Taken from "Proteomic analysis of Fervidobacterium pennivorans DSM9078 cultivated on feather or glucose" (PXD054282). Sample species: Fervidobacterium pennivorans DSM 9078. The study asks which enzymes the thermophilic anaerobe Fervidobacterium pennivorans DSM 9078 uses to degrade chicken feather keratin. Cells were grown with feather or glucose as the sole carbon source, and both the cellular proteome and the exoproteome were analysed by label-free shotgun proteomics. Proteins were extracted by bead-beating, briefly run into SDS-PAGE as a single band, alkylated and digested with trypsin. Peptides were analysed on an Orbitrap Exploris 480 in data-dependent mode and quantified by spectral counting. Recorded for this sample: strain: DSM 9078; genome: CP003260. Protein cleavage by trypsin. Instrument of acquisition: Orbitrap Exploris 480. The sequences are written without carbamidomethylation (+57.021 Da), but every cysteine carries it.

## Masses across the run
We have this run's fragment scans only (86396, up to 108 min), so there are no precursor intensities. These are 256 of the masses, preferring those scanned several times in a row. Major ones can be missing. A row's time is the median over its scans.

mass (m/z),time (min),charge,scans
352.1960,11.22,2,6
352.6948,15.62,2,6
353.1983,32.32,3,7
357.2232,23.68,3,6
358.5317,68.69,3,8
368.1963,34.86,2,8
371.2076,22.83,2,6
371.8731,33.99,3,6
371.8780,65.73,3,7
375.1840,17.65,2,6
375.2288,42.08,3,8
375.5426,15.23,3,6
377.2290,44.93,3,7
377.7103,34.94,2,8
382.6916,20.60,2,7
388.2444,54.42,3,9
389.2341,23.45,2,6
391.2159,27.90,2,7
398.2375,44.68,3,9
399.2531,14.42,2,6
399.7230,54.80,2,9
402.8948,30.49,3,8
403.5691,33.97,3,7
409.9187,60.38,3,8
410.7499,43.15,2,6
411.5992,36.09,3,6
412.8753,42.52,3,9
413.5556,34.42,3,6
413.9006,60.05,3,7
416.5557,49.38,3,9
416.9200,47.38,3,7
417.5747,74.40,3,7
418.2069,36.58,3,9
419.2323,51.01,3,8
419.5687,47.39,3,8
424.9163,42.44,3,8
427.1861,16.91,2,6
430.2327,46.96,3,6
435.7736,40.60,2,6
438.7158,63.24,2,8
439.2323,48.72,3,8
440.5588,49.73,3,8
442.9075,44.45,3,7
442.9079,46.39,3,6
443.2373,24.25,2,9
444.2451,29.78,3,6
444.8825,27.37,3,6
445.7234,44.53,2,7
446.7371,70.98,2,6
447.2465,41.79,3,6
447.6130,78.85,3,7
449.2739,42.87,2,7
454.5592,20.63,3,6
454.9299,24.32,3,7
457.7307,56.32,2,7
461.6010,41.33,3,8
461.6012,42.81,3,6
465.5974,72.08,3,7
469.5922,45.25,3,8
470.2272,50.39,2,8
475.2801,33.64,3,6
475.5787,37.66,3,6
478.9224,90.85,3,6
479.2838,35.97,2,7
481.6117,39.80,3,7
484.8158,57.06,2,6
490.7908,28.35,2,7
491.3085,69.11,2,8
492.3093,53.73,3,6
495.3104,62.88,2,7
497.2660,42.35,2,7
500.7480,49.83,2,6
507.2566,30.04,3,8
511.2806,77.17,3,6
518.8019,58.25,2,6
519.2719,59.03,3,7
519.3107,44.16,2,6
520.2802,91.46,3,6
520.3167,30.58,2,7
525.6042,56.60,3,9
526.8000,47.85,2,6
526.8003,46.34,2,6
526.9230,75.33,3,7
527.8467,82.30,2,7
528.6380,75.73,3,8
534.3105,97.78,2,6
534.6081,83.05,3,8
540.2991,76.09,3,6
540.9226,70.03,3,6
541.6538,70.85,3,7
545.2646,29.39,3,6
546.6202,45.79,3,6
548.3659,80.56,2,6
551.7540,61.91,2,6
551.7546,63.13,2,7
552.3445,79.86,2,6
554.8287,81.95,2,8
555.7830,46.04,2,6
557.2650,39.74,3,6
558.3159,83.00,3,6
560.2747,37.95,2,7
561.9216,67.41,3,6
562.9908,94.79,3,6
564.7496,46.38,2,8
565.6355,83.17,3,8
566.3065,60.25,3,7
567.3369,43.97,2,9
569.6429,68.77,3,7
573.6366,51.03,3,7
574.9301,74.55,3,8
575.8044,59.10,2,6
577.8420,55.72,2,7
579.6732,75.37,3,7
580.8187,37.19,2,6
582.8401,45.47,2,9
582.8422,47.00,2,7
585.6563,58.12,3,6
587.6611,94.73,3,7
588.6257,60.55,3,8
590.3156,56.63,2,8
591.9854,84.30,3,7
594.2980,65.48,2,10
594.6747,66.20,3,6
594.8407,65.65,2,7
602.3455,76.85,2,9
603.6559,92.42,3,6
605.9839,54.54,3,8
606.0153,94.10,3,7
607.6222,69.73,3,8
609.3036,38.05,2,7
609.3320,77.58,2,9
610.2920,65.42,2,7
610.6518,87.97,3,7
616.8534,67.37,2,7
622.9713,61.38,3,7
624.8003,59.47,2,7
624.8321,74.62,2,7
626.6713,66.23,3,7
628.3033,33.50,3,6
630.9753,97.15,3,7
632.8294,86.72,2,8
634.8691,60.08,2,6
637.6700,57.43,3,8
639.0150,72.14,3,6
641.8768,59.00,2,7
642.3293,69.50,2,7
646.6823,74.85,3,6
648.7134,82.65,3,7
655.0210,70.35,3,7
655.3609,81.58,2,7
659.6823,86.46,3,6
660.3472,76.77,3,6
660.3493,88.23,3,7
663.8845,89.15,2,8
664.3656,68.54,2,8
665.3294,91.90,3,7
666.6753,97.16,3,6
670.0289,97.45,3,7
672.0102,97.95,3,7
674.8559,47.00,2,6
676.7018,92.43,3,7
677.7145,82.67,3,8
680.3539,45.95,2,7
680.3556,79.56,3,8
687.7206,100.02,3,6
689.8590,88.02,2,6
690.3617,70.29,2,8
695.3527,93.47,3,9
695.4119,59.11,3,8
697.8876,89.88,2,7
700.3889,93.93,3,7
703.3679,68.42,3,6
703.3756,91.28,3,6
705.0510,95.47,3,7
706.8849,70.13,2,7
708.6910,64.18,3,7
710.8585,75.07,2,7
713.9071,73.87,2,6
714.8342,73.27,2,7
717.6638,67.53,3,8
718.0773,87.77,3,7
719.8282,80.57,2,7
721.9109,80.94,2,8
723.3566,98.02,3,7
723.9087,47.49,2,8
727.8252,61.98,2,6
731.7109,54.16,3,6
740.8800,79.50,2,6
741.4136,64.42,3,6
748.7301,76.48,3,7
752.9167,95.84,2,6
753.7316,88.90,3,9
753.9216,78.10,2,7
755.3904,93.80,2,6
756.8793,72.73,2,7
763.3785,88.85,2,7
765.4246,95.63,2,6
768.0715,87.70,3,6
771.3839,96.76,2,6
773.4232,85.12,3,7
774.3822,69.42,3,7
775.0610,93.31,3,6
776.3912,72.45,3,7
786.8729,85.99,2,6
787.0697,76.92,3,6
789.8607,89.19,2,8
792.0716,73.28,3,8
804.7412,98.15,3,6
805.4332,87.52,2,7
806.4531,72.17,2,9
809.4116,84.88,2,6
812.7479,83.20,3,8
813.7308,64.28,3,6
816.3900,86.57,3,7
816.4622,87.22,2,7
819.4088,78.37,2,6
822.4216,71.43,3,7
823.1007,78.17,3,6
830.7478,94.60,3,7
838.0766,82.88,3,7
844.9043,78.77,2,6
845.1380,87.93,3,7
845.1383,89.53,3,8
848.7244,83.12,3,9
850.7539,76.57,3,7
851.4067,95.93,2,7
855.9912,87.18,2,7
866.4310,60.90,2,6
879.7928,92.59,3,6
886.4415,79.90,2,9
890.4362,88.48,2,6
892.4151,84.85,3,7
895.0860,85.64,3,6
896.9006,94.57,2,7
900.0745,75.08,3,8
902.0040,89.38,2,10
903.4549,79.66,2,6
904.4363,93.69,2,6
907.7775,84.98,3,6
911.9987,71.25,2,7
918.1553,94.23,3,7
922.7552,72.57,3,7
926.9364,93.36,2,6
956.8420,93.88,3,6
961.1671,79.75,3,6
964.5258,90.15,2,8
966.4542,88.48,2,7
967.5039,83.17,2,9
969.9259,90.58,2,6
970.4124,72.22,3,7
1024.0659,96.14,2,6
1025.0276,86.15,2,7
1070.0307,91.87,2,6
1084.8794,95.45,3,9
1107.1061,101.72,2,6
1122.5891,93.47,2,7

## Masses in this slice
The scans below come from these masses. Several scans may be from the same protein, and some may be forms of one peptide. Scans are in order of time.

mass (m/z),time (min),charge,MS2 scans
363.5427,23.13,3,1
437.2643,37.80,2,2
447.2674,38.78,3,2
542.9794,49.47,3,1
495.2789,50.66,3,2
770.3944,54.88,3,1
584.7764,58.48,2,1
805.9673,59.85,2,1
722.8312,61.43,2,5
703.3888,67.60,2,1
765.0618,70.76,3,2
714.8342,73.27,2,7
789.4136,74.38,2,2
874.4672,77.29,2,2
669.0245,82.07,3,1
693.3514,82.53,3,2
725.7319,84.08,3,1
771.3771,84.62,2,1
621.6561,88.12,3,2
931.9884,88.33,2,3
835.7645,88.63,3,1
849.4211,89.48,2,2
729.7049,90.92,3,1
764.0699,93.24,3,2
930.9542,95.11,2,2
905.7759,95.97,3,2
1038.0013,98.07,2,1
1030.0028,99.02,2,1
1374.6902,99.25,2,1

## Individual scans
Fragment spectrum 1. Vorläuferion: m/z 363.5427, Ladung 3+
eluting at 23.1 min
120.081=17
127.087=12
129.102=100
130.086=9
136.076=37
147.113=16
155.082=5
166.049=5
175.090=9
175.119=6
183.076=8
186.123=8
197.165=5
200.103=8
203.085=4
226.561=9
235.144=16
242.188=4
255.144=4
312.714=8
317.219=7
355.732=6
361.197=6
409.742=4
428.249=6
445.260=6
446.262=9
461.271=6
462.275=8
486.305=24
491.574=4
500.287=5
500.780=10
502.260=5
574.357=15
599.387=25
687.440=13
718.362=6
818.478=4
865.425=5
Peak labels: 129.102 y1-H2O, 130.086 y1-NH3, 147.113 y1, 183.076 b2-NH3, 200.103 b2, 242.188 y2-H2O, 317.219 y3, 409.742 y7(2+), 428.249 y4-H2O, 445.260 y8(2+), 446.262 y4, 500.287 y9-H2O(2+), 500.780 y9-NH3(2+), 574.357 y5, 687.440 y6, 818.478 y7
Putative IDs: {"AQAMIKEGLK": "confident, 99%"}
Source protein: Chaperonin GroEL (groEL, H9U9J6)

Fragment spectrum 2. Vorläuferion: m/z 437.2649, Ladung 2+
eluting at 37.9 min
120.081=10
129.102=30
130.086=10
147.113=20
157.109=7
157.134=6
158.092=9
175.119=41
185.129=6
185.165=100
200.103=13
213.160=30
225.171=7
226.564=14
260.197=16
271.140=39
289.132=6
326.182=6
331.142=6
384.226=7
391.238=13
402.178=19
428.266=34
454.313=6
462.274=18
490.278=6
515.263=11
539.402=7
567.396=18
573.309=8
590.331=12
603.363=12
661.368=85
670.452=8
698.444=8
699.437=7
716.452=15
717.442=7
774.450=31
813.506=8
Peak labels: 129.102 y1-H2O, 130.086 y1-NH3, 147.113 y1, 157.134 int LA-CO, 185.129 int LA, 185.165 a2, 200.103 int AQ, 213.160 b2, 260.197 y2, 271.140 int AQA, 331.142 int QAM, 384.226 int LAQA, 391.238 y3, 402.178 int AQAM, 462.274 y4, 573.309 y5-NH3, 590.331 y5, 661.368 y6, 774.450 y7
Putative IDs: {"VLAQAMIK": "confident, 99%"}
Source protein: Chaperonin GroEL (groEL, H9U9J6)

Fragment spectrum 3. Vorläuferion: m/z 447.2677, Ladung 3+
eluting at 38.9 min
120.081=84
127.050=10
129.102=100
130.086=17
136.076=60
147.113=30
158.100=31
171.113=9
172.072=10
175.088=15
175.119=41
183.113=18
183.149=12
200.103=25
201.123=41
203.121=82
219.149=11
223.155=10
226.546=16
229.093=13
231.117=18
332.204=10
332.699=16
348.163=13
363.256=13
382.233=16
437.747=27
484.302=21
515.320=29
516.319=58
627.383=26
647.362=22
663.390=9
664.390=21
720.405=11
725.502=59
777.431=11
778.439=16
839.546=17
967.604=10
Peak labels: 175.119 y1, 200.103 int AAG, 203.121 a2, 231.117 b2, 363.256 y6(2+), 484.302 y9(2+), 725.502 y6, 839.546 y7, 967.604 y9
Putative IDs: {"MVAAGANPILVKR": "probable, 90%"}
Source protein: Chaperonin GroEL (groEL, H9U9J6)

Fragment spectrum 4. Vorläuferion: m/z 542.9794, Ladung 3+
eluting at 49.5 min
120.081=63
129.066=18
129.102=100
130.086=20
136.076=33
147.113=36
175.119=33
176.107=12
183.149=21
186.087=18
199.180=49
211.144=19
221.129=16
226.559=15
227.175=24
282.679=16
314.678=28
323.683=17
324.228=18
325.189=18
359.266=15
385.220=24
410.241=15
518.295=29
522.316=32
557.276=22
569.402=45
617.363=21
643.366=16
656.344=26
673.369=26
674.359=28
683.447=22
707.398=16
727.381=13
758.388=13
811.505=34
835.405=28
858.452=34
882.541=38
Peak labels: 129.102 y1-H2O, 130.086 y1-NH3, 147.113 y1, 324.228 int PIL, 325.189 int NPI, 359.266 y3, 410.241 b4-H2O, 557.276 b5-H2O, 569.402 y5, 656.344 b6-H2O, 674.359 b6, 683.447 y6, 727.381 b7-H2O, 811.505 y8, 882.541 y9
Putative IDs: {"EGLKM(+15.99)VAAGANPILVK": "probable, 90%"}
Source protein: Chaperonin GroEL (groEL, H9U9J6)

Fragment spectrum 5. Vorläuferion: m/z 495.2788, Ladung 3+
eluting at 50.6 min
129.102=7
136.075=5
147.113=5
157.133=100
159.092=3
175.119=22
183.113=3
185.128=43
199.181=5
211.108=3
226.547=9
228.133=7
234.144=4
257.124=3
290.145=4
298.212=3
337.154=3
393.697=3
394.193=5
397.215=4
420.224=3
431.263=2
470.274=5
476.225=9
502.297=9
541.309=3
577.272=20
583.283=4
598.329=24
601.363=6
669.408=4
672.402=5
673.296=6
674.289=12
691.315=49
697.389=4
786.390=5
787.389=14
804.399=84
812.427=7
Peak labels: 129.102 y1-H2O, 147.113 y1, 431.263 y4, 470.274 b4, 502.297 y5, 541.309 b5, 598.329 b6, 601.363 y6, 669.408 a7, 672.402 y7, 697.389 b7, 812.427 b8
Putative IDs: {"RALEAGVDAVANAVK": "probable, 90%"}
Source protein: Chaperonin GroEL (groEL, H9U9J6)
Likely co-fragmented peptide: AILNTWDR, 2+, precursor 494.76. Ions: 175.119 y1, 185.128 b2, 290.145 y2, 298.212 b3, 476.225 y3, 577.272 y4, 691.315 y5, 804.399 y6

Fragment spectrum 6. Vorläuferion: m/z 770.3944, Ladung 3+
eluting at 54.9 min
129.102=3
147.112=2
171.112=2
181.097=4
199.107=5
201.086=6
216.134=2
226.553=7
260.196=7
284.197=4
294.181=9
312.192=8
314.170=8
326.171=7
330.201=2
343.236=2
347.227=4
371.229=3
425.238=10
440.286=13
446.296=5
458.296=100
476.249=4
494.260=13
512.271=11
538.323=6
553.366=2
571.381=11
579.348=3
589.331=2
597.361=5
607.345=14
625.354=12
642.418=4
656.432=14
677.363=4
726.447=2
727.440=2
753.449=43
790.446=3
Peak labels: 129.102 y1-H2O, 147.112 y1, 199.107 b2-NH3, 216.134 b2, 260.196 y2, 343.236 y3-CH4SO, 677.363 y6, 726.447 y7-CH4SO, 790.446 y7
Putative IDs: {"SKTNDVAGDGTTTATVLAQAM(+15.99)IK": "possible, 60%"}
Source protein: Chaperonin GroEL (groEL, H9U9J6), if the peptide is right

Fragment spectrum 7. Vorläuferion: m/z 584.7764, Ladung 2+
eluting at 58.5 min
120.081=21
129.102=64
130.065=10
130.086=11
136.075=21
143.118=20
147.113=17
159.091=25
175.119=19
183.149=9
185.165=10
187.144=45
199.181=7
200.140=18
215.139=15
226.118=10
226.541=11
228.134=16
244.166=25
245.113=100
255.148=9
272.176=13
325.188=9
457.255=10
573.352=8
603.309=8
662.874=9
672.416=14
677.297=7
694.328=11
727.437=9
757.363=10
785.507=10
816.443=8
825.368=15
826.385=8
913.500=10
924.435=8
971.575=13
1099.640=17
Peak labels: 159.091 imm(W), 245.113 y2, 272.176 a2, 677.297 b5-NH3, 694.328 b5, 825.368 b6, 924.435 b7
Putative IDs: {"WLEQHMVPE": "unlikely, 35%"}
Source protein: 2-oxoacid:ferredoxin oxidoreductase, beta subunit (Ferpe_0350, H9UAE8), if the peptide is right

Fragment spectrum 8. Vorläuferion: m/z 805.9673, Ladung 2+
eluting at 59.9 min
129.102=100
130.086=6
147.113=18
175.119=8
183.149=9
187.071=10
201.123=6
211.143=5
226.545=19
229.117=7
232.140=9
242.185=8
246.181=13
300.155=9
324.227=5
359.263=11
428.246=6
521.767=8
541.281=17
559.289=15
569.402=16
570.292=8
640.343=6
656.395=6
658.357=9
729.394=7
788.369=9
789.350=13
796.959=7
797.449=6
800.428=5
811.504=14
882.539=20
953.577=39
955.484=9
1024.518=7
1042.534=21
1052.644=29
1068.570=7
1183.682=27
Relative to scan 4, this peptide measures about 16.00 Da lighter. The peaks in common include that scan's y1, y3, y5, y8 and y9. Shifted by that mass: that scan's b6 to 658.357.
Peak labels: 129.102 y1-H2O, 130.086 y1-NH3, 147.113 y1, 183.149 int PI-CO, 187.071 b2, 211.143 int PI, 242.185 int LK, 246.181 y2, 300.155 b3, 324.227 int PIL, 359.263 y3, 428.246 b4, 521.767 b11(2+), 541.281 b5-H2O, 559.289 b5, 569.402 y5, 570.292 b12(2+), 640.343 b6-H2O, 656.395 y13(2+), 658.357 b6, 729.394 b7, 796.959 precursor-H2O(2+), 797.449 precursor-NH3(2+), 800.428 b8, 811.504 y8, 882.539 y9, 953.577 y10, 1024.518 b11-H2O, 1042.534 b11, 1052.644 y11, 1183.682 y12
Putative IDs: {"EGLKMVAAGANPILVK": "confident, 99%"}
Source protein: Chaperonin GroEL (groEL, H9U9J6)

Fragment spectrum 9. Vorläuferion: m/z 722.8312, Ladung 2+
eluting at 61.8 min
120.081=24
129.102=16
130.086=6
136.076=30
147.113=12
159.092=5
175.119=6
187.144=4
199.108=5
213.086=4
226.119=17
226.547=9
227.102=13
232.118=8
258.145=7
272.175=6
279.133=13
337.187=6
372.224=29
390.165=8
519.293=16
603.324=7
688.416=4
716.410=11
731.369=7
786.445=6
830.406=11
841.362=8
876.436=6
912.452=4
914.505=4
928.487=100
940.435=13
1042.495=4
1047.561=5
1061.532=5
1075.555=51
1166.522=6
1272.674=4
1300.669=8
Peak labels: 136.076 imm(Y), 159.092 imm(W), 272.175 a2, 279.133 y2, 390.165 y3-H2O, 841.362 b6, 876.436 b7-CH4SO, 940.435 b7, 1166.522 b9
Putative IDs: {"WLEQHM(+15.99)VPEYP": "possible, 40%", "W(+15.99)LEQHMVPEYP": "unlikely, 10%"}
The fragments leave the site open.
Source protein: 2-oxoacid:ferredoxin oxidoreductase, beta subunit (Ferpe_0350, H9UAE8), if the peptide is right

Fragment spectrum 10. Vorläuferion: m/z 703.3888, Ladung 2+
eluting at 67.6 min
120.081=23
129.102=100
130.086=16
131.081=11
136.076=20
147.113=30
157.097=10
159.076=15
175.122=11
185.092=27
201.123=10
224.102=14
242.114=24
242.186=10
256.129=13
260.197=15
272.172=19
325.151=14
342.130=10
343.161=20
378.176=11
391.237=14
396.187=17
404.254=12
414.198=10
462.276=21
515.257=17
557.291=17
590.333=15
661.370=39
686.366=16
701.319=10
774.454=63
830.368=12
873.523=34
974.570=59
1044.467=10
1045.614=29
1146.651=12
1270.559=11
Compared with scan 2, the neutral mass is about 532.25 Da heavier. Recurring here: that scan's y1, y2, y3, y4, y5, y6 and y7.
Peak labels: 129.102 y1-H2O, 130.086 y1-NH3, 131.081 a2, 147.113 y1, 159.076 b2, 201.123 int TV, 242.114 b3-H2O, 242.186 y2-H2O, 260.197 y2, 343.161 b4-H2O, 391.237 y3, 414.198 b5-H2O, 462.276 y4, 590.333 y5, 661.370 y6, 774.454 y7, 873.523 y8, 974.570 y9, 1045.614 y10, 1146.651 y11
Putative IDs: {"GTTTATVLAQAMIK": "confident, 99%"}
Source protein: Chaperonin GroEL (groEL, H9U9J6)

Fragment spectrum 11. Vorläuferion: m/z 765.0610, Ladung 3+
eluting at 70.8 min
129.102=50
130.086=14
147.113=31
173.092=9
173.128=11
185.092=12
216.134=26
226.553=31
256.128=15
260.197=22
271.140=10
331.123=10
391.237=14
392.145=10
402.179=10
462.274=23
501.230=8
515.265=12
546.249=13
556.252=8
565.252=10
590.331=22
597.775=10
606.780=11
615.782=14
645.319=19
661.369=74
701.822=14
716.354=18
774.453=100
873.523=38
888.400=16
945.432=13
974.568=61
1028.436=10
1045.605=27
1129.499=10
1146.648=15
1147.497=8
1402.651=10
Compared with scan 10, this peptide measures about 887.40 Da heavier. The peaks in common include that scan's y4, y5, y6, y7, y8, y9, y10 and y11.
Peak labels: 129.102 y1-H2O, 130.086 y1-NH3, 147.113 y1, 173.092 int TA, 216.134 b2, 260.197 y2, 271.140 int AQA, 331.123 int TND, 391.237 y3, 402.179 int AQAM, 462.274 y4, 546.249 b5, 590.331 y5, 615.782 b13-H2O(2+), 645.319 b6, 661.369 y6, 701.822 b15-H2O(2+), 716.354 b7, 774.453 y7, 873.523 y8, 888.400 b9, 945.432 b10, 974.568 y9, 1045.605 y10, 1146.648 y11, 1402.651 b15-H2O
Putative IDs: {"SKTNDVAGDGTTTATVLAQAMIK": "confident, 99%"}
Source protein: Chaperonin GroEL (groEL, H9U9J6)

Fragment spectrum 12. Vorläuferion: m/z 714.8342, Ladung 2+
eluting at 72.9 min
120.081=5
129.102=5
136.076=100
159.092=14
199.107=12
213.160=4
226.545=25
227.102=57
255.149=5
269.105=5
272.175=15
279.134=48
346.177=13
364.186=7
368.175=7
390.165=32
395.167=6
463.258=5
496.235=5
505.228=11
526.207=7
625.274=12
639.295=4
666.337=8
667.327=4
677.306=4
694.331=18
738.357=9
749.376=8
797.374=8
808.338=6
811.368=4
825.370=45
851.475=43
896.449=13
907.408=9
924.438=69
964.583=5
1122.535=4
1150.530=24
Peak labels: 136.076 imm(Y), 159.092 imm(W), 199.107 int PE-CO, 227.102 int PE, 269.105 int HM, 272.175 a2, 279.134 y2, 368.175 int HMV, 390.165 y3-H2O, 395.167 int EQH, 496.235 int QHMV, 505.228 y4, 526.207 int EQHM, 666.337 a5, 677.306 b5-NH3, 694.331 b5, 797.374 a6, 808.338 b6-NH3, 825.370 b6, 896.449 a7, 907.408 b7-NH3, 924.438 b7, 1122.535 a9, 1150.530 b9
Putative IDs: {"WLEQHMVPEYP": "likely, 70%"}
Source protein: 2-oxoacid:ferredoxin oxidoreductase, beta subunit (Ferpe_0350, H9UAE8), if the peptide is right

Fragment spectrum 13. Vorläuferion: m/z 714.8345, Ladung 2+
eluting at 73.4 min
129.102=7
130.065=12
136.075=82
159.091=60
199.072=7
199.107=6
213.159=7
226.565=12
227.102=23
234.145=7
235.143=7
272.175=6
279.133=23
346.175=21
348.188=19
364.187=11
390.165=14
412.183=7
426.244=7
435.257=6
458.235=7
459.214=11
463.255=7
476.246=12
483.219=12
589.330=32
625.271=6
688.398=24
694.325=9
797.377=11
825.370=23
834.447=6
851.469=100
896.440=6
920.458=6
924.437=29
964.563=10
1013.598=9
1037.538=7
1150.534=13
Peak labels: 136.075 imm(Y), 159.091 imm(W), 272.175 a2, 279.133 y2, 390.165 y3-H2O, 694.325 b5, 797.377 a6, 825.370 b6, 896.440 a7, 924.437 b7, 1150.534 b9
Putative IDs: {"WLEQHMVPEYP": "likely, 70%"}
Source protein: 2-oxoacid:ferredoxin oxidoreductase, beta subunit (Ferpe_0350, H9UAE8), if the peptide is right

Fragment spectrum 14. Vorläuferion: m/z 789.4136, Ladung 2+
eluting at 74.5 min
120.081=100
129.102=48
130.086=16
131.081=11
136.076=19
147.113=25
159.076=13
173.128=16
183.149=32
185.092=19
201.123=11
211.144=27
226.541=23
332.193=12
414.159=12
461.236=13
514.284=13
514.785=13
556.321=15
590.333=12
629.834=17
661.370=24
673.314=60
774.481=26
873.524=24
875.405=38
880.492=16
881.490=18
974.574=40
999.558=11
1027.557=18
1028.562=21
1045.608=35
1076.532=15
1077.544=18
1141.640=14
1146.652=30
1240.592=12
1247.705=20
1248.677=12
Relative to scan 10, this peptide measures about 172.05 Da heavier. Shared peaks include scan 10's y1, y5, y6, y8, y9, y10 and y11.
Peak labels: 129.102 y1-H2O, 130.086 y1-NH3, 147.113 y1, 414.159 b5-H2O, 590.333 y5, 661.370 y6, 873.524 y8, 974.574 y9, 1045.608 y10, 1146.652 y11, 1247.705 y12
Putative IDs: {"GDGTTTATVLAQAMIK": "confident, 99%"}
Source protein: Chaperonin GroEL (groEL, H9U9J6)

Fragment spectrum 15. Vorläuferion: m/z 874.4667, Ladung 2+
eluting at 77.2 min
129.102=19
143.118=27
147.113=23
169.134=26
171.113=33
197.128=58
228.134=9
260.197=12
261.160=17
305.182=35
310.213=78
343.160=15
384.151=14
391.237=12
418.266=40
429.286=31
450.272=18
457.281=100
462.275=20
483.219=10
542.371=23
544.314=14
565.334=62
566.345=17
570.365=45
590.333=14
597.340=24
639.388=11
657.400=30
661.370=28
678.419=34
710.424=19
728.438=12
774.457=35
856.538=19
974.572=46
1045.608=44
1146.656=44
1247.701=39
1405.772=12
Against scan 14, the neutral mass is about 170.11 Da heavier. Shared peaks include scan 14's y1, y5, y6, y9, y10, y11 and y12.
Peak labels: 129.102 y1-H2O, 143.118 a2, 147.113 y1, 171.113 b2, 228.134 b3, 260.197 y2, 343.160 b4, 391.237 y3, 462.275 y4, 483.219 b6-H2O, 590.333 y5, 661.370 y6, 774.457 y7, 974.572 y9, 1045.608 y10, 1146.656 y11, 1247.701 y12, 1405.772 y14
Putative IDs: {"VAGDGTTTATVLAQAMIK": "confident, 99%"}
Source protein: Chaperonin GroEL (groEL, H9U9J6)

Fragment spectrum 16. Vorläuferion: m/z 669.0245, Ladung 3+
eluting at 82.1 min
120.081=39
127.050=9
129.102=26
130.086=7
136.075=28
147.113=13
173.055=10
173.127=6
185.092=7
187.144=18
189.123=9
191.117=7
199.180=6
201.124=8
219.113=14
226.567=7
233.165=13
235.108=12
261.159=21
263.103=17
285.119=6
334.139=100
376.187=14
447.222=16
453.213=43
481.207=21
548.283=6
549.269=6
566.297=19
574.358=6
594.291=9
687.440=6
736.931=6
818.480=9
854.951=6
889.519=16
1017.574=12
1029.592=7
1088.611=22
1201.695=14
Relative to scan 14, this peptide measures about 427.24 Da heavier. Shared peaks include that scan's y1. Moved by the same mass: that scan's y5 to 1017.574 (y9 here), y6 to 1088.611 (y10 here).
Peak labels: 129.102 y1-H2O, 130.086 y1-NH3, 147.113 y1, 173.055 b2, 574.358 y5, 687.440 y6, 736.931 y14(2+), 818.480 y7, 889.519 y8, 1017.574 y9, 1088.611 y10, 1201.695 y11
Putative IDs: {"GDGTTTATVLAQAMIKEGLK": "confident, 99%"}
Source protein: Chaperonin GroEL (groEL, H9U9J6)

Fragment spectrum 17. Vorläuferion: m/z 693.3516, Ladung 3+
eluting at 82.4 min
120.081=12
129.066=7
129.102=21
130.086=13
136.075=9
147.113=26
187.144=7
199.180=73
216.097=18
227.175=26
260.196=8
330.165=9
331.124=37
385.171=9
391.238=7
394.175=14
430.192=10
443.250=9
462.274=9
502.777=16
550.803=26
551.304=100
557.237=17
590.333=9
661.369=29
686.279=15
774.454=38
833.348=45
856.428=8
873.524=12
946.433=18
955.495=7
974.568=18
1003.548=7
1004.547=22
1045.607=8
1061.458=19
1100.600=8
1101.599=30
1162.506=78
Relative to scan 11, the neutral mass is about 215.13 Da lighter. The peaks in common include that scan's y3, y4, y5, y6, y7, y8, y9 and y10. Shifted by that mass: that scan's b5 to 331.124 (b3 here), b6 to 430.192 (b4 here).
Peak labels: 129.102 y1-H2O, 130.086 y1-NH3, 147.113 y1, 216.097 b2, 260.196 y2, 331.124 b3, 391.238 y3, 430.192 b4, 462.274 y4, 590.333 y5, 661.369 y6, 774.454 y7, 873.524 y8, 974.568 y9, 1045.607 y10
Putative IDs: {"TNDVAGDGTTTATVLAQAMIK": "confident, 99%"}
Source protein: Chaperonin GroEL (groEL, H9U9J6)

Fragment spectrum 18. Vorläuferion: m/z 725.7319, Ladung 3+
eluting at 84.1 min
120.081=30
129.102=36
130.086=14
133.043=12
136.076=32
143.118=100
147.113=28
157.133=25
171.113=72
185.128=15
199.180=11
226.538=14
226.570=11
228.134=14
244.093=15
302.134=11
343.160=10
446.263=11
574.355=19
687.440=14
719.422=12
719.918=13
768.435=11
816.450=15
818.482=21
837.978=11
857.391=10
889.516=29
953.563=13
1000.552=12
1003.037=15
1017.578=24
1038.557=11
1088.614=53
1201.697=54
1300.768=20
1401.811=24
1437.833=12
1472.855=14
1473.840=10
Against scan 16, this peptide measures about 170.12 Da heavier. Recurring here: that scan's y1, y5, y6, y7, y8, y9, y10 and y11.
Peak labels: 129.102 y1-H2O, 130.086 y1-NH3, 143.118 a2, 147.113 y1, 157.133 int LA-CO, 171.113 b2, 185.128 int LA, 228.134 b3, 244.093 int AGD, 343.160 b4, 446.263 y4, 574.355 y5, 687.440 y6, 818.482 y7, 837.978 y16(2+), 889.516 y8, 1000.552 y9-NH3, 1003.037 y20(2+), 1017.578 y9, 1038.557 y21(2+), 1088.614 y10, 1201.697 y11, 1300.768 y12, 1401.811 y13, 1472.855 y14
Putative IDs: {"VAGDGTTTATVLAQAMIKEGLK": "probable, 90%"}
Source protein: Chaperonin GroEL (groEL, H9U9J6)

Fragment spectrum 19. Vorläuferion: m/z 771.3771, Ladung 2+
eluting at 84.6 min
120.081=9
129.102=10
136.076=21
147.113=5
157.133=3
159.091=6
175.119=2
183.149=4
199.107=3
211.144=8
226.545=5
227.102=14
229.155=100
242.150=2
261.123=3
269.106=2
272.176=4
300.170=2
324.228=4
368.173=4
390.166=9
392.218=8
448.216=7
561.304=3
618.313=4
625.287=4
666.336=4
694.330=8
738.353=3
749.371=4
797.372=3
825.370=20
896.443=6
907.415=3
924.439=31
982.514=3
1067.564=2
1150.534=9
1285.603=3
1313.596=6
Peak labels: 136.076 imm(Y), 159.091 imm(W), 199.107 int PE-CO, 211.144 y2-H2O, 227.102 int PE, 229.155 y2, 261.123 int YP, 269.106 int HM, 272.176 a2, 300.170 b2, 368.173 int HMV, 390.166 int PEY, 392.218 y3, 618.313 y5, 666.336 a5, 694.330 b5, 797.372 a6, 825.370 b6, 896.443 a7, 907.415 b7-NH3, 924.439 b7, 1150.534 b9, 1285.603 a10, 1313.596 b10
Putative IDs: {"WLEQHMVPEYPL": "confident, 99%"}
Source protein: 2-oxoacid:ferredoxin oxidoreductase, beta subunit (Ferpe_0350, H9UAE8)

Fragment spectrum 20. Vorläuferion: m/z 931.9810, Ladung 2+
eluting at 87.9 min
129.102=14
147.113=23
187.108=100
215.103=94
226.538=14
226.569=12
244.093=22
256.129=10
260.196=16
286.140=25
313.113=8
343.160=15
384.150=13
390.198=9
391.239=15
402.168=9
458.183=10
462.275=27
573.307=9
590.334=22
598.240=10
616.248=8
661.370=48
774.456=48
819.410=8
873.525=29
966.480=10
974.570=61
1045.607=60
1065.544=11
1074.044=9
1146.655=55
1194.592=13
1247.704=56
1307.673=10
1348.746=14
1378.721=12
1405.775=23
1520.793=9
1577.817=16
Compared with scan 15, this peptide measures about 115.03 Da heavier. Shared peaks include scan 15's y5, y6, y7, y9, y10, y11, y12 and y14. Shifted by that mass: scan 15's b2 to 286.140 (b3 here), b3 to 343.160 (b4 here), b4 to 458.183 (b5 here).
Peak labels: 129.102 y1-H2O, 147.113 y1, 187.108 a2, 215.103 b2, 244.093 int AGD, 260.196 y2, 286.140 b3, 343.160 b4, 391.239 y3, 458.183 b5, 462.275 y4, 573.307 y5-NH3, 590.334 y5, 598.240 b7-H2O, 661.370 y6, 774.456 y7, 873.525 y8, 974.570 y9, 1045.607 y10, 1146.655 y11, 1247.704 y12, 1348.746 y13, 1405.775 y14, 1520.793 y15, 1577.817 y16
Putative IDs: {"DVAGDGTTTATVLAQAMIK": "confident, 99%"}
Source protein: Chaperonin GroEL (groEL, H9U9J6)

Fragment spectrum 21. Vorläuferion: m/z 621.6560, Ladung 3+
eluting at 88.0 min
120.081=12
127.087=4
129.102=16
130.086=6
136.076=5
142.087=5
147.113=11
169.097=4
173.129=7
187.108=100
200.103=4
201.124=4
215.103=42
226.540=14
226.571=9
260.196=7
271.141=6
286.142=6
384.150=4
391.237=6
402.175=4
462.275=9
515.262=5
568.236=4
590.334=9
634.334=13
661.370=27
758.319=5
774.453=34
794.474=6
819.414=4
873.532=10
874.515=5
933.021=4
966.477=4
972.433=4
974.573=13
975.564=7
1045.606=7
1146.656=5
Same neutral mass as scan 20, at another charge and at about the same time. The peaks in common include scan 20's y4, y5, y6, y7, y8, y9, y10 and y11.
Peak labels: 129.102 y1-H2O, 130.086 y1-NH3, 147.113 y1, 173.129 int TV-CO, 187.108 a2, 200.103 int AQ, 201.124 int TV, 215.103 b2, 260.196 y2, 271.141 int AQA, 286.142 b3, 391.237 y3, 462.275 y4, 590.334 y5, 661.370 y6, 774.453 y7, 873.532 y8, 972.433 b11-H2O, 974.573 y9, 1045.606 y10, 1146.656 y11
Putative IDs: {"DVAGDGTTTATVLAQAMIK": "confident, 99%"}
Source protein: Chaperonin GroEL (groEL, H9U9J6)

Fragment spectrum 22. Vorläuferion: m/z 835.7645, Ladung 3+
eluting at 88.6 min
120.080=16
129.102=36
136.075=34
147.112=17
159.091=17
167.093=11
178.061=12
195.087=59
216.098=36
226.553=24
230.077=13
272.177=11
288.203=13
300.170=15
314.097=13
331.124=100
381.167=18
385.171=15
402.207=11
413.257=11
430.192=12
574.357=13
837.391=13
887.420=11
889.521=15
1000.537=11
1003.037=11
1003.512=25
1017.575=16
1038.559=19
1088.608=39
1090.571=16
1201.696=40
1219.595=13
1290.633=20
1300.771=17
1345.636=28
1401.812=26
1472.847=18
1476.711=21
Compared with scan 18, the neutral mass is about 330.10 Da heavier. The peaks in common include scan 18's y9, y10, y11, y12, y13, y14, y20(2+) and y21(2+).
Peak labels: 129.102 y1-H2O, 147.112 y1, 216.098 b2, 230.077 int ND, 314.097 b3-NH3, 331.124 b3, 430.192 b4, 574.357 y5, 889.521 y8, 1000.537 y9-NH3, 1003.037 y20(2+), 1017.575 y9, 1038.559 y21(2+), 1088.608 y10, 1201.696 y11, 1300.771 y12, 1401.812 y13, 1472.847 y14
Putative IDs: {"TNDVAGDGTTTATVLAQAMIKEGLK": "confident, 99%"}
Source protein: Chaperonin GroEL (groEL, H9U9J6)

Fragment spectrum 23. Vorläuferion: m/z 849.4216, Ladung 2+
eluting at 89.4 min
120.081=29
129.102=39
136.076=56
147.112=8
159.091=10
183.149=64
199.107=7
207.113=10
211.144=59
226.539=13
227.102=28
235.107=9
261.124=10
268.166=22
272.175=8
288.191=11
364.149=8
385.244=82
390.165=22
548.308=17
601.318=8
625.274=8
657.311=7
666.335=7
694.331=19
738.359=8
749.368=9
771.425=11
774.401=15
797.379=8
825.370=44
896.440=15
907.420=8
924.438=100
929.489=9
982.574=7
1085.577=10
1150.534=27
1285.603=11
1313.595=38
Relative to scan 19, the neutral mass is about 156.09 Da heavier. Recurring here: scan 19's b5, b6, b7, b9 and b10. Shifted by that mass: that scan's y2 to 385.244 (y4 here), y3 to 548.308 (y5 here), y5 to 774.401 (y7 here).
Peak labels: 136.076 imm(Y), 159.091 imm(W), 183.149 int PL-CO, 199.107 int PE-CO, 211.144 int PL, 227.102 int PE, 261.124 int YP, 268.166 int PLG, 272.175 a2, 288.191 y3, 385.244 y4, 390.165 int PEY, 548.308 y5, 666.335 a5, 694.331 b5, 774.401 y7, 797.379 a6, 825.370 b6, 896.440 a7, 907.420 b7-NH3, 924.438 b7, 1150.534 b9, 1285.603 a10, 1313.595 b10
Putative IDs: {"WLEQHMVPEYPLGV": "probable, 90%"}
Source protein: 2-oxoacid:ferredoxin oxidoreductase, beta subunit (Ferpe_0350, H9UAE8)

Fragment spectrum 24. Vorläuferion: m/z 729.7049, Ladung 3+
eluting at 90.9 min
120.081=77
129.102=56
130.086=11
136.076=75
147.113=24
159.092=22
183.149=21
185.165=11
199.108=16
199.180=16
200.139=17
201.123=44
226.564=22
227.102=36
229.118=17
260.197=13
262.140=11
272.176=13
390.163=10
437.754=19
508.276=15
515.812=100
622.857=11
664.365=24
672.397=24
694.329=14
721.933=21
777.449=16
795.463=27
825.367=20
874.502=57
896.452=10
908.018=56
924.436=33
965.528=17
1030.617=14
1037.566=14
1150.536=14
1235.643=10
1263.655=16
Compared with scan 23, this peptide measures about 489.26 Da heavier. The peaks in common include scan 23's b5, b6, b7 and b9. Shifted by that mass: that scan's y3 to 777.449 (y7 here), y4 to 874.502 (y8 here), y5 to 1037.566 (y9 here), y7 to 1263.655 (y11 here).
Peak labels: 120.081 imm(F), 129.102 y1-H2O, 130.086 y1-NH3, 136.076 imm(Y), 147.113 y1, 159.092 imm(W), 199.108 int PE-CO, 227.102 int PE, 262.140 y2, 272.176 a2, 390.163 int PEY, 437.754 y8(2+), 508.276 y4, 664.365 y6, 694.329 b5, 777.449 y7, 825.367 b6, 874.502 y8, 924.436 b7, 1037.566 y9, 1150.536 b9, 1263.655 y11
Putative IDs: {"WLEQHMVPEYPLGVFVDK": "confident, 99%"}
Source protein: 2-oxoacid:ferredoxin oxidoreductase, beta subunit (Ferpe_0350, H9UAE8)

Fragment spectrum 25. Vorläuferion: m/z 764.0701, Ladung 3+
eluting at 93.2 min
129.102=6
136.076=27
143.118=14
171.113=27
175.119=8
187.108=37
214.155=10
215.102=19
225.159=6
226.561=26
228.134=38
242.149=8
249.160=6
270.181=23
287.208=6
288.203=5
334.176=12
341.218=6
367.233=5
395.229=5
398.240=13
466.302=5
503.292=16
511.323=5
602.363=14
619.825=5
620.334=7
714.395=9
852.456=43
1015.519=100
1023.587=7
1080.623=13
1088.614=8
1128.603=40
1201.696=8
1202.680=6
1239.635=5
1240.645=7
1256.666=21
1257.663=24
Compared with scan 22, the neutral mass is about 215.08 Da lighter. Recurring here: that scan's y10 and y11. Shifted by that mass: that scan's b4 to 215.102 (b2 here).
Peak labels: 129.102 y1-H2O, 187.108 a2, 215.102 b2, 1088.614 y10, 1201.696 y11
Putative IDs: {"DVAGDGTTTATVLAQAMIKEGLK": "possible, 60%"}
Source protein: Chaperonin GroEL (groEL, H9U9J6), if the peptide is right

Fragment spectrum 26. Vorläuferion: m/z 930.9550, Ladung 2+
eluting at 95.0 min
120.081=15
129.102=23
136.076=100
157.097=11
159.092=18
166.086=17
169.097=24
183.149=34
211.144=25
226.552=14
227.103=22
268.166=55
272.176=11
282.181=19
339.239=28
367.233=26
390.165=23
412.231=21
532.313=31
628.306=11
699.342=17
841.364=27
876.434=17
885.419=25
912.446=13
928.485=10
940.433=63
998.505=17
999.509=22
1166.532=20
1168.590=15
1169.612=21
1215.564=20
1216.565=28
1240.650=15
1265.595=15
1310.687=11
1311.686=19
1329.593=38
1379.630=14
Peak labels: 120.081 imm(F), 136.076 imm(Y), 159.092 imm(W), 166.086 y1, 268.166 int PLG, 272.176 a2, 367.233 int PLGV, 390.165 int PEY, 532.313 y5, 841.364 b6, 876.434 b7-CH4SO, 912.446 a7, 940.433 b7, 1166.532 b9, 1265.595 b10-CH4SO, 1329.593 b10
Putative IDs: {"WLEQHM(+15.99)VPEYPLGVF": "possible, 50%", "W(+15.99)LEQHMVPEYPLGVF": "unlikely, 15%"}
The fragments leave the site open.
Source protein: 2-oxoacid:ferredoxin oxidoreductase, beta subunit (Ferpe_0350, H9UAE8), if the peptide is right

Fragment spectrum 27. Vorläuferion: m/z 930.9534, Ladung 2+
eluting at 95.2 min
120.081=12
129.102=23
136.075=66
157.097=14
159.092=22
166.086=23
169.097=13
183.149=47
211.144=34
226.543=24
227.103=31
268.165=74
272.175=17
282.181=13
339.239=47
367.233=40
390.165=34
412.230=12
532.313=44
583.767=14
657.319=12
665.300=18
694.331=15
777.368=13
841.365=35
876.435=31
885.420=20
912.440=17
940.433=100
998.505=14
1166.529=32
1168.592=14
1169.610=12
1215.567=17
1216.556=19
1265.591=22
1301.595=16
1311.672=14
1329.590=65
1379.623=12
Peak labels: 120.081 imm(F), 129.102 int GV-CO, 136.075 imm(Y), 157.097 int GV, 159.092 imm(W), 166.086 y1, 183.149 int PL-CO, 211.144 int PL, 227.103 int PE, 268.165 int PLG, 272.175 a2, 367.233 int PLGV, 390.165 int PEY, 532.313 y5, 583.767 b9(2+), 657.319 int PEYPLG, 665.300 b10(2+), 694.331 b5, 777.368 b6-CH4SO, 841.365 b6, 876.435 b7-CH4SO, 912.440 a7, 940.433 b7, 1166.529 b9, 1265.591 b10-CH4SO, 1301.595 a10, 1329.590 b10
Putative IDs: {"WLEQHM(+15.99)VPEYPLGVF": "likely, 80%"}
Source protein: 2-oxoacid:ferredoxin oxidoreductase, beta subunit (Ferpe_0350, H9UAE8), if the peptide is right

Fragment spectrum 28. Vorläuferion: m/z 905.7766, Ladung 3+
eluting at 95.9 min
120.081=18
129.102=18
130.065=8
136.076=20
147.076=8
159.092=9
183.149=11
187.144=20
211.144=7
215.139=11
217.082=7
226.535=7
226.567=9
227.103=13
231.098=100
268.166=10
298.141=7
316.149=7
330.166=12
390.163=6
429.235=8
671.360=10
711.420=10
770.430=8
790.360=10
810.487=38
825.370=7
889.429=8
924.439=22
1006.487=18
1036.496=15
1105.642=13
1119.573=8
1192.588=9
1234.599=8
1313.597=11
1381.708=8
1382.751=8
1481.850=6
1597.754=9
Compared with scan 24, this peptide measures about 528.22 Da heavier. Shared peaks include that scan's b6 and b7. Shifted by that mass: that scan's y2 to 790.360 (y7 here), y4 to 1036.496 (y9 here), y6 to 1192.588 (y11 here).
Peak labels: 120.081 imm(F), 136.076 imm(Y), 147.076 y1, 159.092 imm(W), 268.166 int PLG, 390.163 int PEY, 790.360 y7, 825.370 b6, 889.429 y8, 924.439 b7, 1036.496 y9, 1192.588 y11, 1313.597 b10
Putative IDs: {"WLEQHMVPEYPLGVFVDKVGDEQ": "probable, 90%"}
Source protein: 2-oxoacid:ferredoxin oxidoreductase, beta subunit (Ferpe_0350, H9UAE8)

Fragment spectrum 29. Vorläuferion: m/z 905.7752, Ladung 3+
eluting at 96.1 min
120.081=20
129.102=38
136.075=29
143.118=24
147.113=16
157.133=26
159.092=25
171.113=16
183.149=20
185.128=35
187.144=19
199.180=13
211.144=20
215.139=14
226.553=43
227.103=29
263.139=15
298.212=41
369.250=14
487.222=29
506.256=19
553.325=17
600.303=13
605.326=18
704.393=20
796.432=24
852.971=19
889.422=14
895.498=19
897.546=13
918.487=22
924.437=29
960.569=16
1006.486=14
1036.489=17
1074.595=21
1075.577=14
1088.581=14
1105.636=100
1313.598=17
The same precursor as scan 28 and at about the same time. The peaks in common include that scan's b7, b10, y8 and y9.
Peak labels: 120.081 imm(F), 136.075 imm(Y), 159.092 imm(W), 889.422 y8, 924.437 b7, 1036.489 y9, 1313.598 b10
Putative IDs: {"WLEQHMVPEYPLGVFVDKVGDEQ": "possible, 60%"}
Source protein: 2-oxoacid:ferredoxin oxidoreductase, beta subunit (Ferpe_0350, H9UAE8), if the peptide is right

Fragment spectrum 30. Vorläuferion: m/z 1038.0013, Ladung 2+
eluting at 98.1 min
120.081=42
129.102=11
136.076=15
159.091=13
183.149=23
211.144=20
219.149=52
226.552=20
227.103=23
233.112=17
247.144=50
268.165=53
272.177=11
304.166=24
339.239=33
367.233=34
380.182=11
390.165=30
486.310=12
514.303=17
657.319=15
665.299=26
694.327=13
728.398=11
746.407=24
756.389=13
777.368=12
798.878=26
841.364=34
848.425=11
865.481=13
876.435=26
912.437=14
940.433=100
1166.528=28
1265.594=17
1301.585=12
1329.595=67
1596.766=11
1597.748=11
Peak labels: 120.081 imm(F), 136.076 imm(Y), 159.091 imm(W), 183.149 int PL-CO, 211.144 int PL, 219.149 int VF-CO, 227.103 int PE, 233.112 y2, 247.144 int VF, 268.165 int PLG, 272.177 a2, 304.166 int GVF, 367.233 int PLGV, 380.182 y3, 390.165 int PEY, 514.303 int PLGVF, 657.319 int PEYPLG, 665.299 b10(2+), 694.327 b5, 728.398 y7-H2O, 746.407 y7, 777.368 b6-CH4SO, 798.878 b13(2+), 841.364 b6, 876.435 b7-CH4SO, 912.437 a7, 940.433 b7, 1166.528 b9, 1265.594 b10-CH4SO, 1329.595 b10, 1596.766 b13
Putative IDs: {"WLEQHM(+15.99)VPEYPLGVFVD": "probable, 95%"}
Source protein: 2-oxoacid:ferredoxin oxidoreductase, beta subunit (Ferpe_0350, H9UAE8)

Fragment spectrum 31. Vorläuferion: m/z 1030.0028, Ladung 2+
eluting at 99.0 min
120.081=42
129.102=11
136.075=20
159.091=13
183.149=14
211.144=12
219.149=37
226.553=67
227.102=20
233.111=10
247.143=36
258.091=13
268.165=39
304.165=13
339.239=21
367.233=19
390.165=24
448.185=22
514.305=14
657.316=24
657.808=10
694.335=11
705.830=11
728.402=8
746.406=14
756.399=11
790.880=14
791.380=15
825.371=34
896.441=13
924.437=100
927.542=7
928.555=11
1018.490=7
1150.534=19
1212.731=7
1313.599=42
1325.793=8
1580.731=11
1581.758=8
Relative to scan 30, this peptide measures about 16.00 Da lighter. The peaks in common include that scan's b5, y2 and y7. Shifted by that mass, divided by the ion's charge: scan 30's b6 to 825.371, b7 to 924.437, b9 to 1150.534, b10 to 1313.599, b13(2+) to 790.880.
Peak labels: 120.081 imm(F), 136.075 imm(Y), 159.091 imm(W), 183.149 int PL-CO, 211.144 int PL, 219.149 int VF-CO, 227.102 int PE, 233.111 y2, 247.143 int VF, 268.165 int PLG, 304.165 int GVF, 367.233 int PLGV, 390.165 int PEY, 514.305 int PLGVF, 694.335 b5, 705.830 b11(2+), 728.402 y7-H2O, 746.406 y7, 790.880 b13(2+), 791.380 b13(2+) 13C, 825.371 b6, 896.441 a7, 924.437 b7, 1150.534 b9, 1313.599 b10
Putative IDs: {"WLEQHMVPEYPLGVFVD": "confident, 99%"}
Source protein: 2-oxoacid:ferredoxin oxidoreductase, beta subunit (Ferpe_0350, H9UAE8)

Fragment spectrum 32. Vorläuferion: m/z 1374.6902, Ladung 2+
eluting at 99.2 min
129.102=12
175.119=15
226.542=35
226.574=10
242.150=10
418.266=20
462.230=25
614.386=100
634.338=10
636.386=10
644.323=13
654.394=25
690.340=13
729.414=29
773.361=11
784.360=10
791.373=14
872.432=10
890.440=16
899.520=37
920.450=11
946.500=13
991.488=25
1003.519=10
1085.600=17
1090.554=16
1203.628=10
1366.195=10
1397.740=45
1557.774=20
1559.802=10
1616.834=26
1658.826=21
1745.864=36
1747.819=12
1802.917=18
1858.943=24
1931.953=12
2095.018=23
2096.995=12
Peak labels: 129.102 y1-H2O, 418.266 y4, 614.386 y6, 644.323 b7-H2O, 729.414 y7, 773.361 b8-H2O, 791.373 b8, 872.432 b9-H2O, 890.440 b9, 899.520 y9, 1003.519 b10, 1085.600 y10, 1090.554 b11, 1366.195 precursor-NH3(2+), 1397.740 y13, 1557.774 y14, 1658.826 y15, 1745.864 y16, 1858.943 y17
Putative IDs: {"GLGFGMVEVLSTCPTNWGIDPVSALK": "probable, 90%"}
Source protein: 2-oxoacid:ferredoxin oxidoreductase, beta subunit (Ferpe_0350, H9UAE8)

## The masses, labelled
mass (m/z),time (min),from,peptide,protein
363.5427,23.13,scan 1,AQAMIKEGLK,groEL
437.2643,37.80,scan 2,VLAQAMIK,groEL
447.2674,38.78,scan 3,MVAAGANPILVKR,groEL
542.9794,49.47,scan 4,EGLKM(+15.99)VAAGANPILVK,groEL
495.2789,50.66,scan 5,RALEAGVDAVANAVK,groEL
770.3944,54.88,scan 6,SKTNDVAGDGTTTATVLAQAM(+15.99)IK (uncertain),"groEL, if the peptide is right"
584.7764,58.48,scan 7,WLEQHMVPE (only a guess),"2-oxoacid:ferredoxin oxidoreductase, beta subunit (H9UAE8), if the peptide is right"
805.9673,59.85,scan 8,EGLKMVAAGANPILVK,groEL
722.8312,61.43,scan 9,WLEQHM(+15.99)VPEYP (only a guess),"2-oxoacid:ferredoxin oxidoreductase, beta subunit (H9UAE8), if the peptide is right"
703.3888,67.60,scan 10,GTTTATVLAQAMIK,groEL
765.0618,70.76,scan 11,SKTNDVAGDGTTTATVLAQAMIK,groEL
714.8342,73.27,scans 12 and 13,WLEQHMVPEYP (uncertain),"2-oxoacid:ferredoxin oxidoreductase, beta subunit (H9UAE8), if the peptide is right"
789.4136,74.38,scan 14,GDGTTTATVLAQAMIK,groEL
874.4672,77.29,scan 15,VAGDGTTTATVLAQAMIK,groEL
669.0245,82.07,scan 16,GDGTTTATVLAQAMIKEGLK,groEL
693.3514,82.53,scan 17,TNDVAGDGTTTATVLAQAMIK,groEL
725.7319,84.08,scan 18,VAGDGTTTATVLAQAMIKEGLK,groEL
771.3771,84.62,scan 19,WLEQHMVPEYPL,"2-oxoacid:ferredoxin oxidoreductase, beta subunit (H9UAE8)"
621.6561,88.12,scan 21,DVAGDGTTTATVLAQAMIK,groEL
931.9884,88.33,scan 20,DVAGDGTTTATVLAQAMIK,groEL
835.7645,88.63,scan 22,TNDVAGDGTTTATVLAQAMIKEGLK,groEL
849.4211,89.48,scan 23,WLEQHMVPEYPLGV,"2-oxoacid:ferredoxin oxidoreductase, beta subunit (H9UAE8)"
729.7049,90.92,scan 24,WLEQHMVPEYPLGVFVDK,"2-oxoacid:ferredoxin oxidoreductase, beta subunit (H9UAE8)"
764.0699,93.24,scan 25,DVAGDGTTTATVLAQAMIKEGLK (uncertain),"groEL, if the peptide is right"
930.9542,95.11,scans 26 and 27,WLEQHM(+15.99)VPEYPLGVF (uncertain),"2-oxoacid:ferredoxin oxidoreductase, beta subunit (H9UAE8), if the peptide is right"
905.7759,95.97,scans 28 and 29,WLEQHMVPEYPLGVFVDKVGDEQ,"2-oxoacid:ferredoxin oxidoreductase, beta subunit (H9UAE8)"
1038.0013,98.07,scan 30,WLEQHM(+15.99)VPEYPLGVFVD,"2-oxoacid:ferredoxin oxidoreductase, beta subunit (H9UAE8)"
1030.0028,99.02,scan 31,WLEQHMVPEYPLGVFVD,"2-oxoacid:ferredoxin oxidoreductase, beta subunit (H9UAE8)"
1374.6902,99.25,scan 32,GLGFGMVEVLSTCPTNWGIDPVSALK,"2-oxoacid:ferredoxin oxidoreductase, beta subunit (H9UAE8)"

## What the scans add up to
- Scans 1, 2, 3, 4, 5, 8, 10, 11, 14, 15, 16, 17, 18, 20, 21 and 22: 14 peptides of Chaperonin GroEL (groEL, H9U9J6). These scans cover residues 13-27 and 78-117 of its 538 residues. Scans 6 and 25 may belong here too.
- Scans 19, 23, 24, 28, 30, 31 and 32: 6 peptides of 2-oxoacid:ferredoxin oxidoreductase, beta subunit (Ferpe_0350, H9UAE8). These scans cover residues 203-251 of its 251 residues. Scans 7, 9, 12, 13, 26, 27 and 29 may belong here too.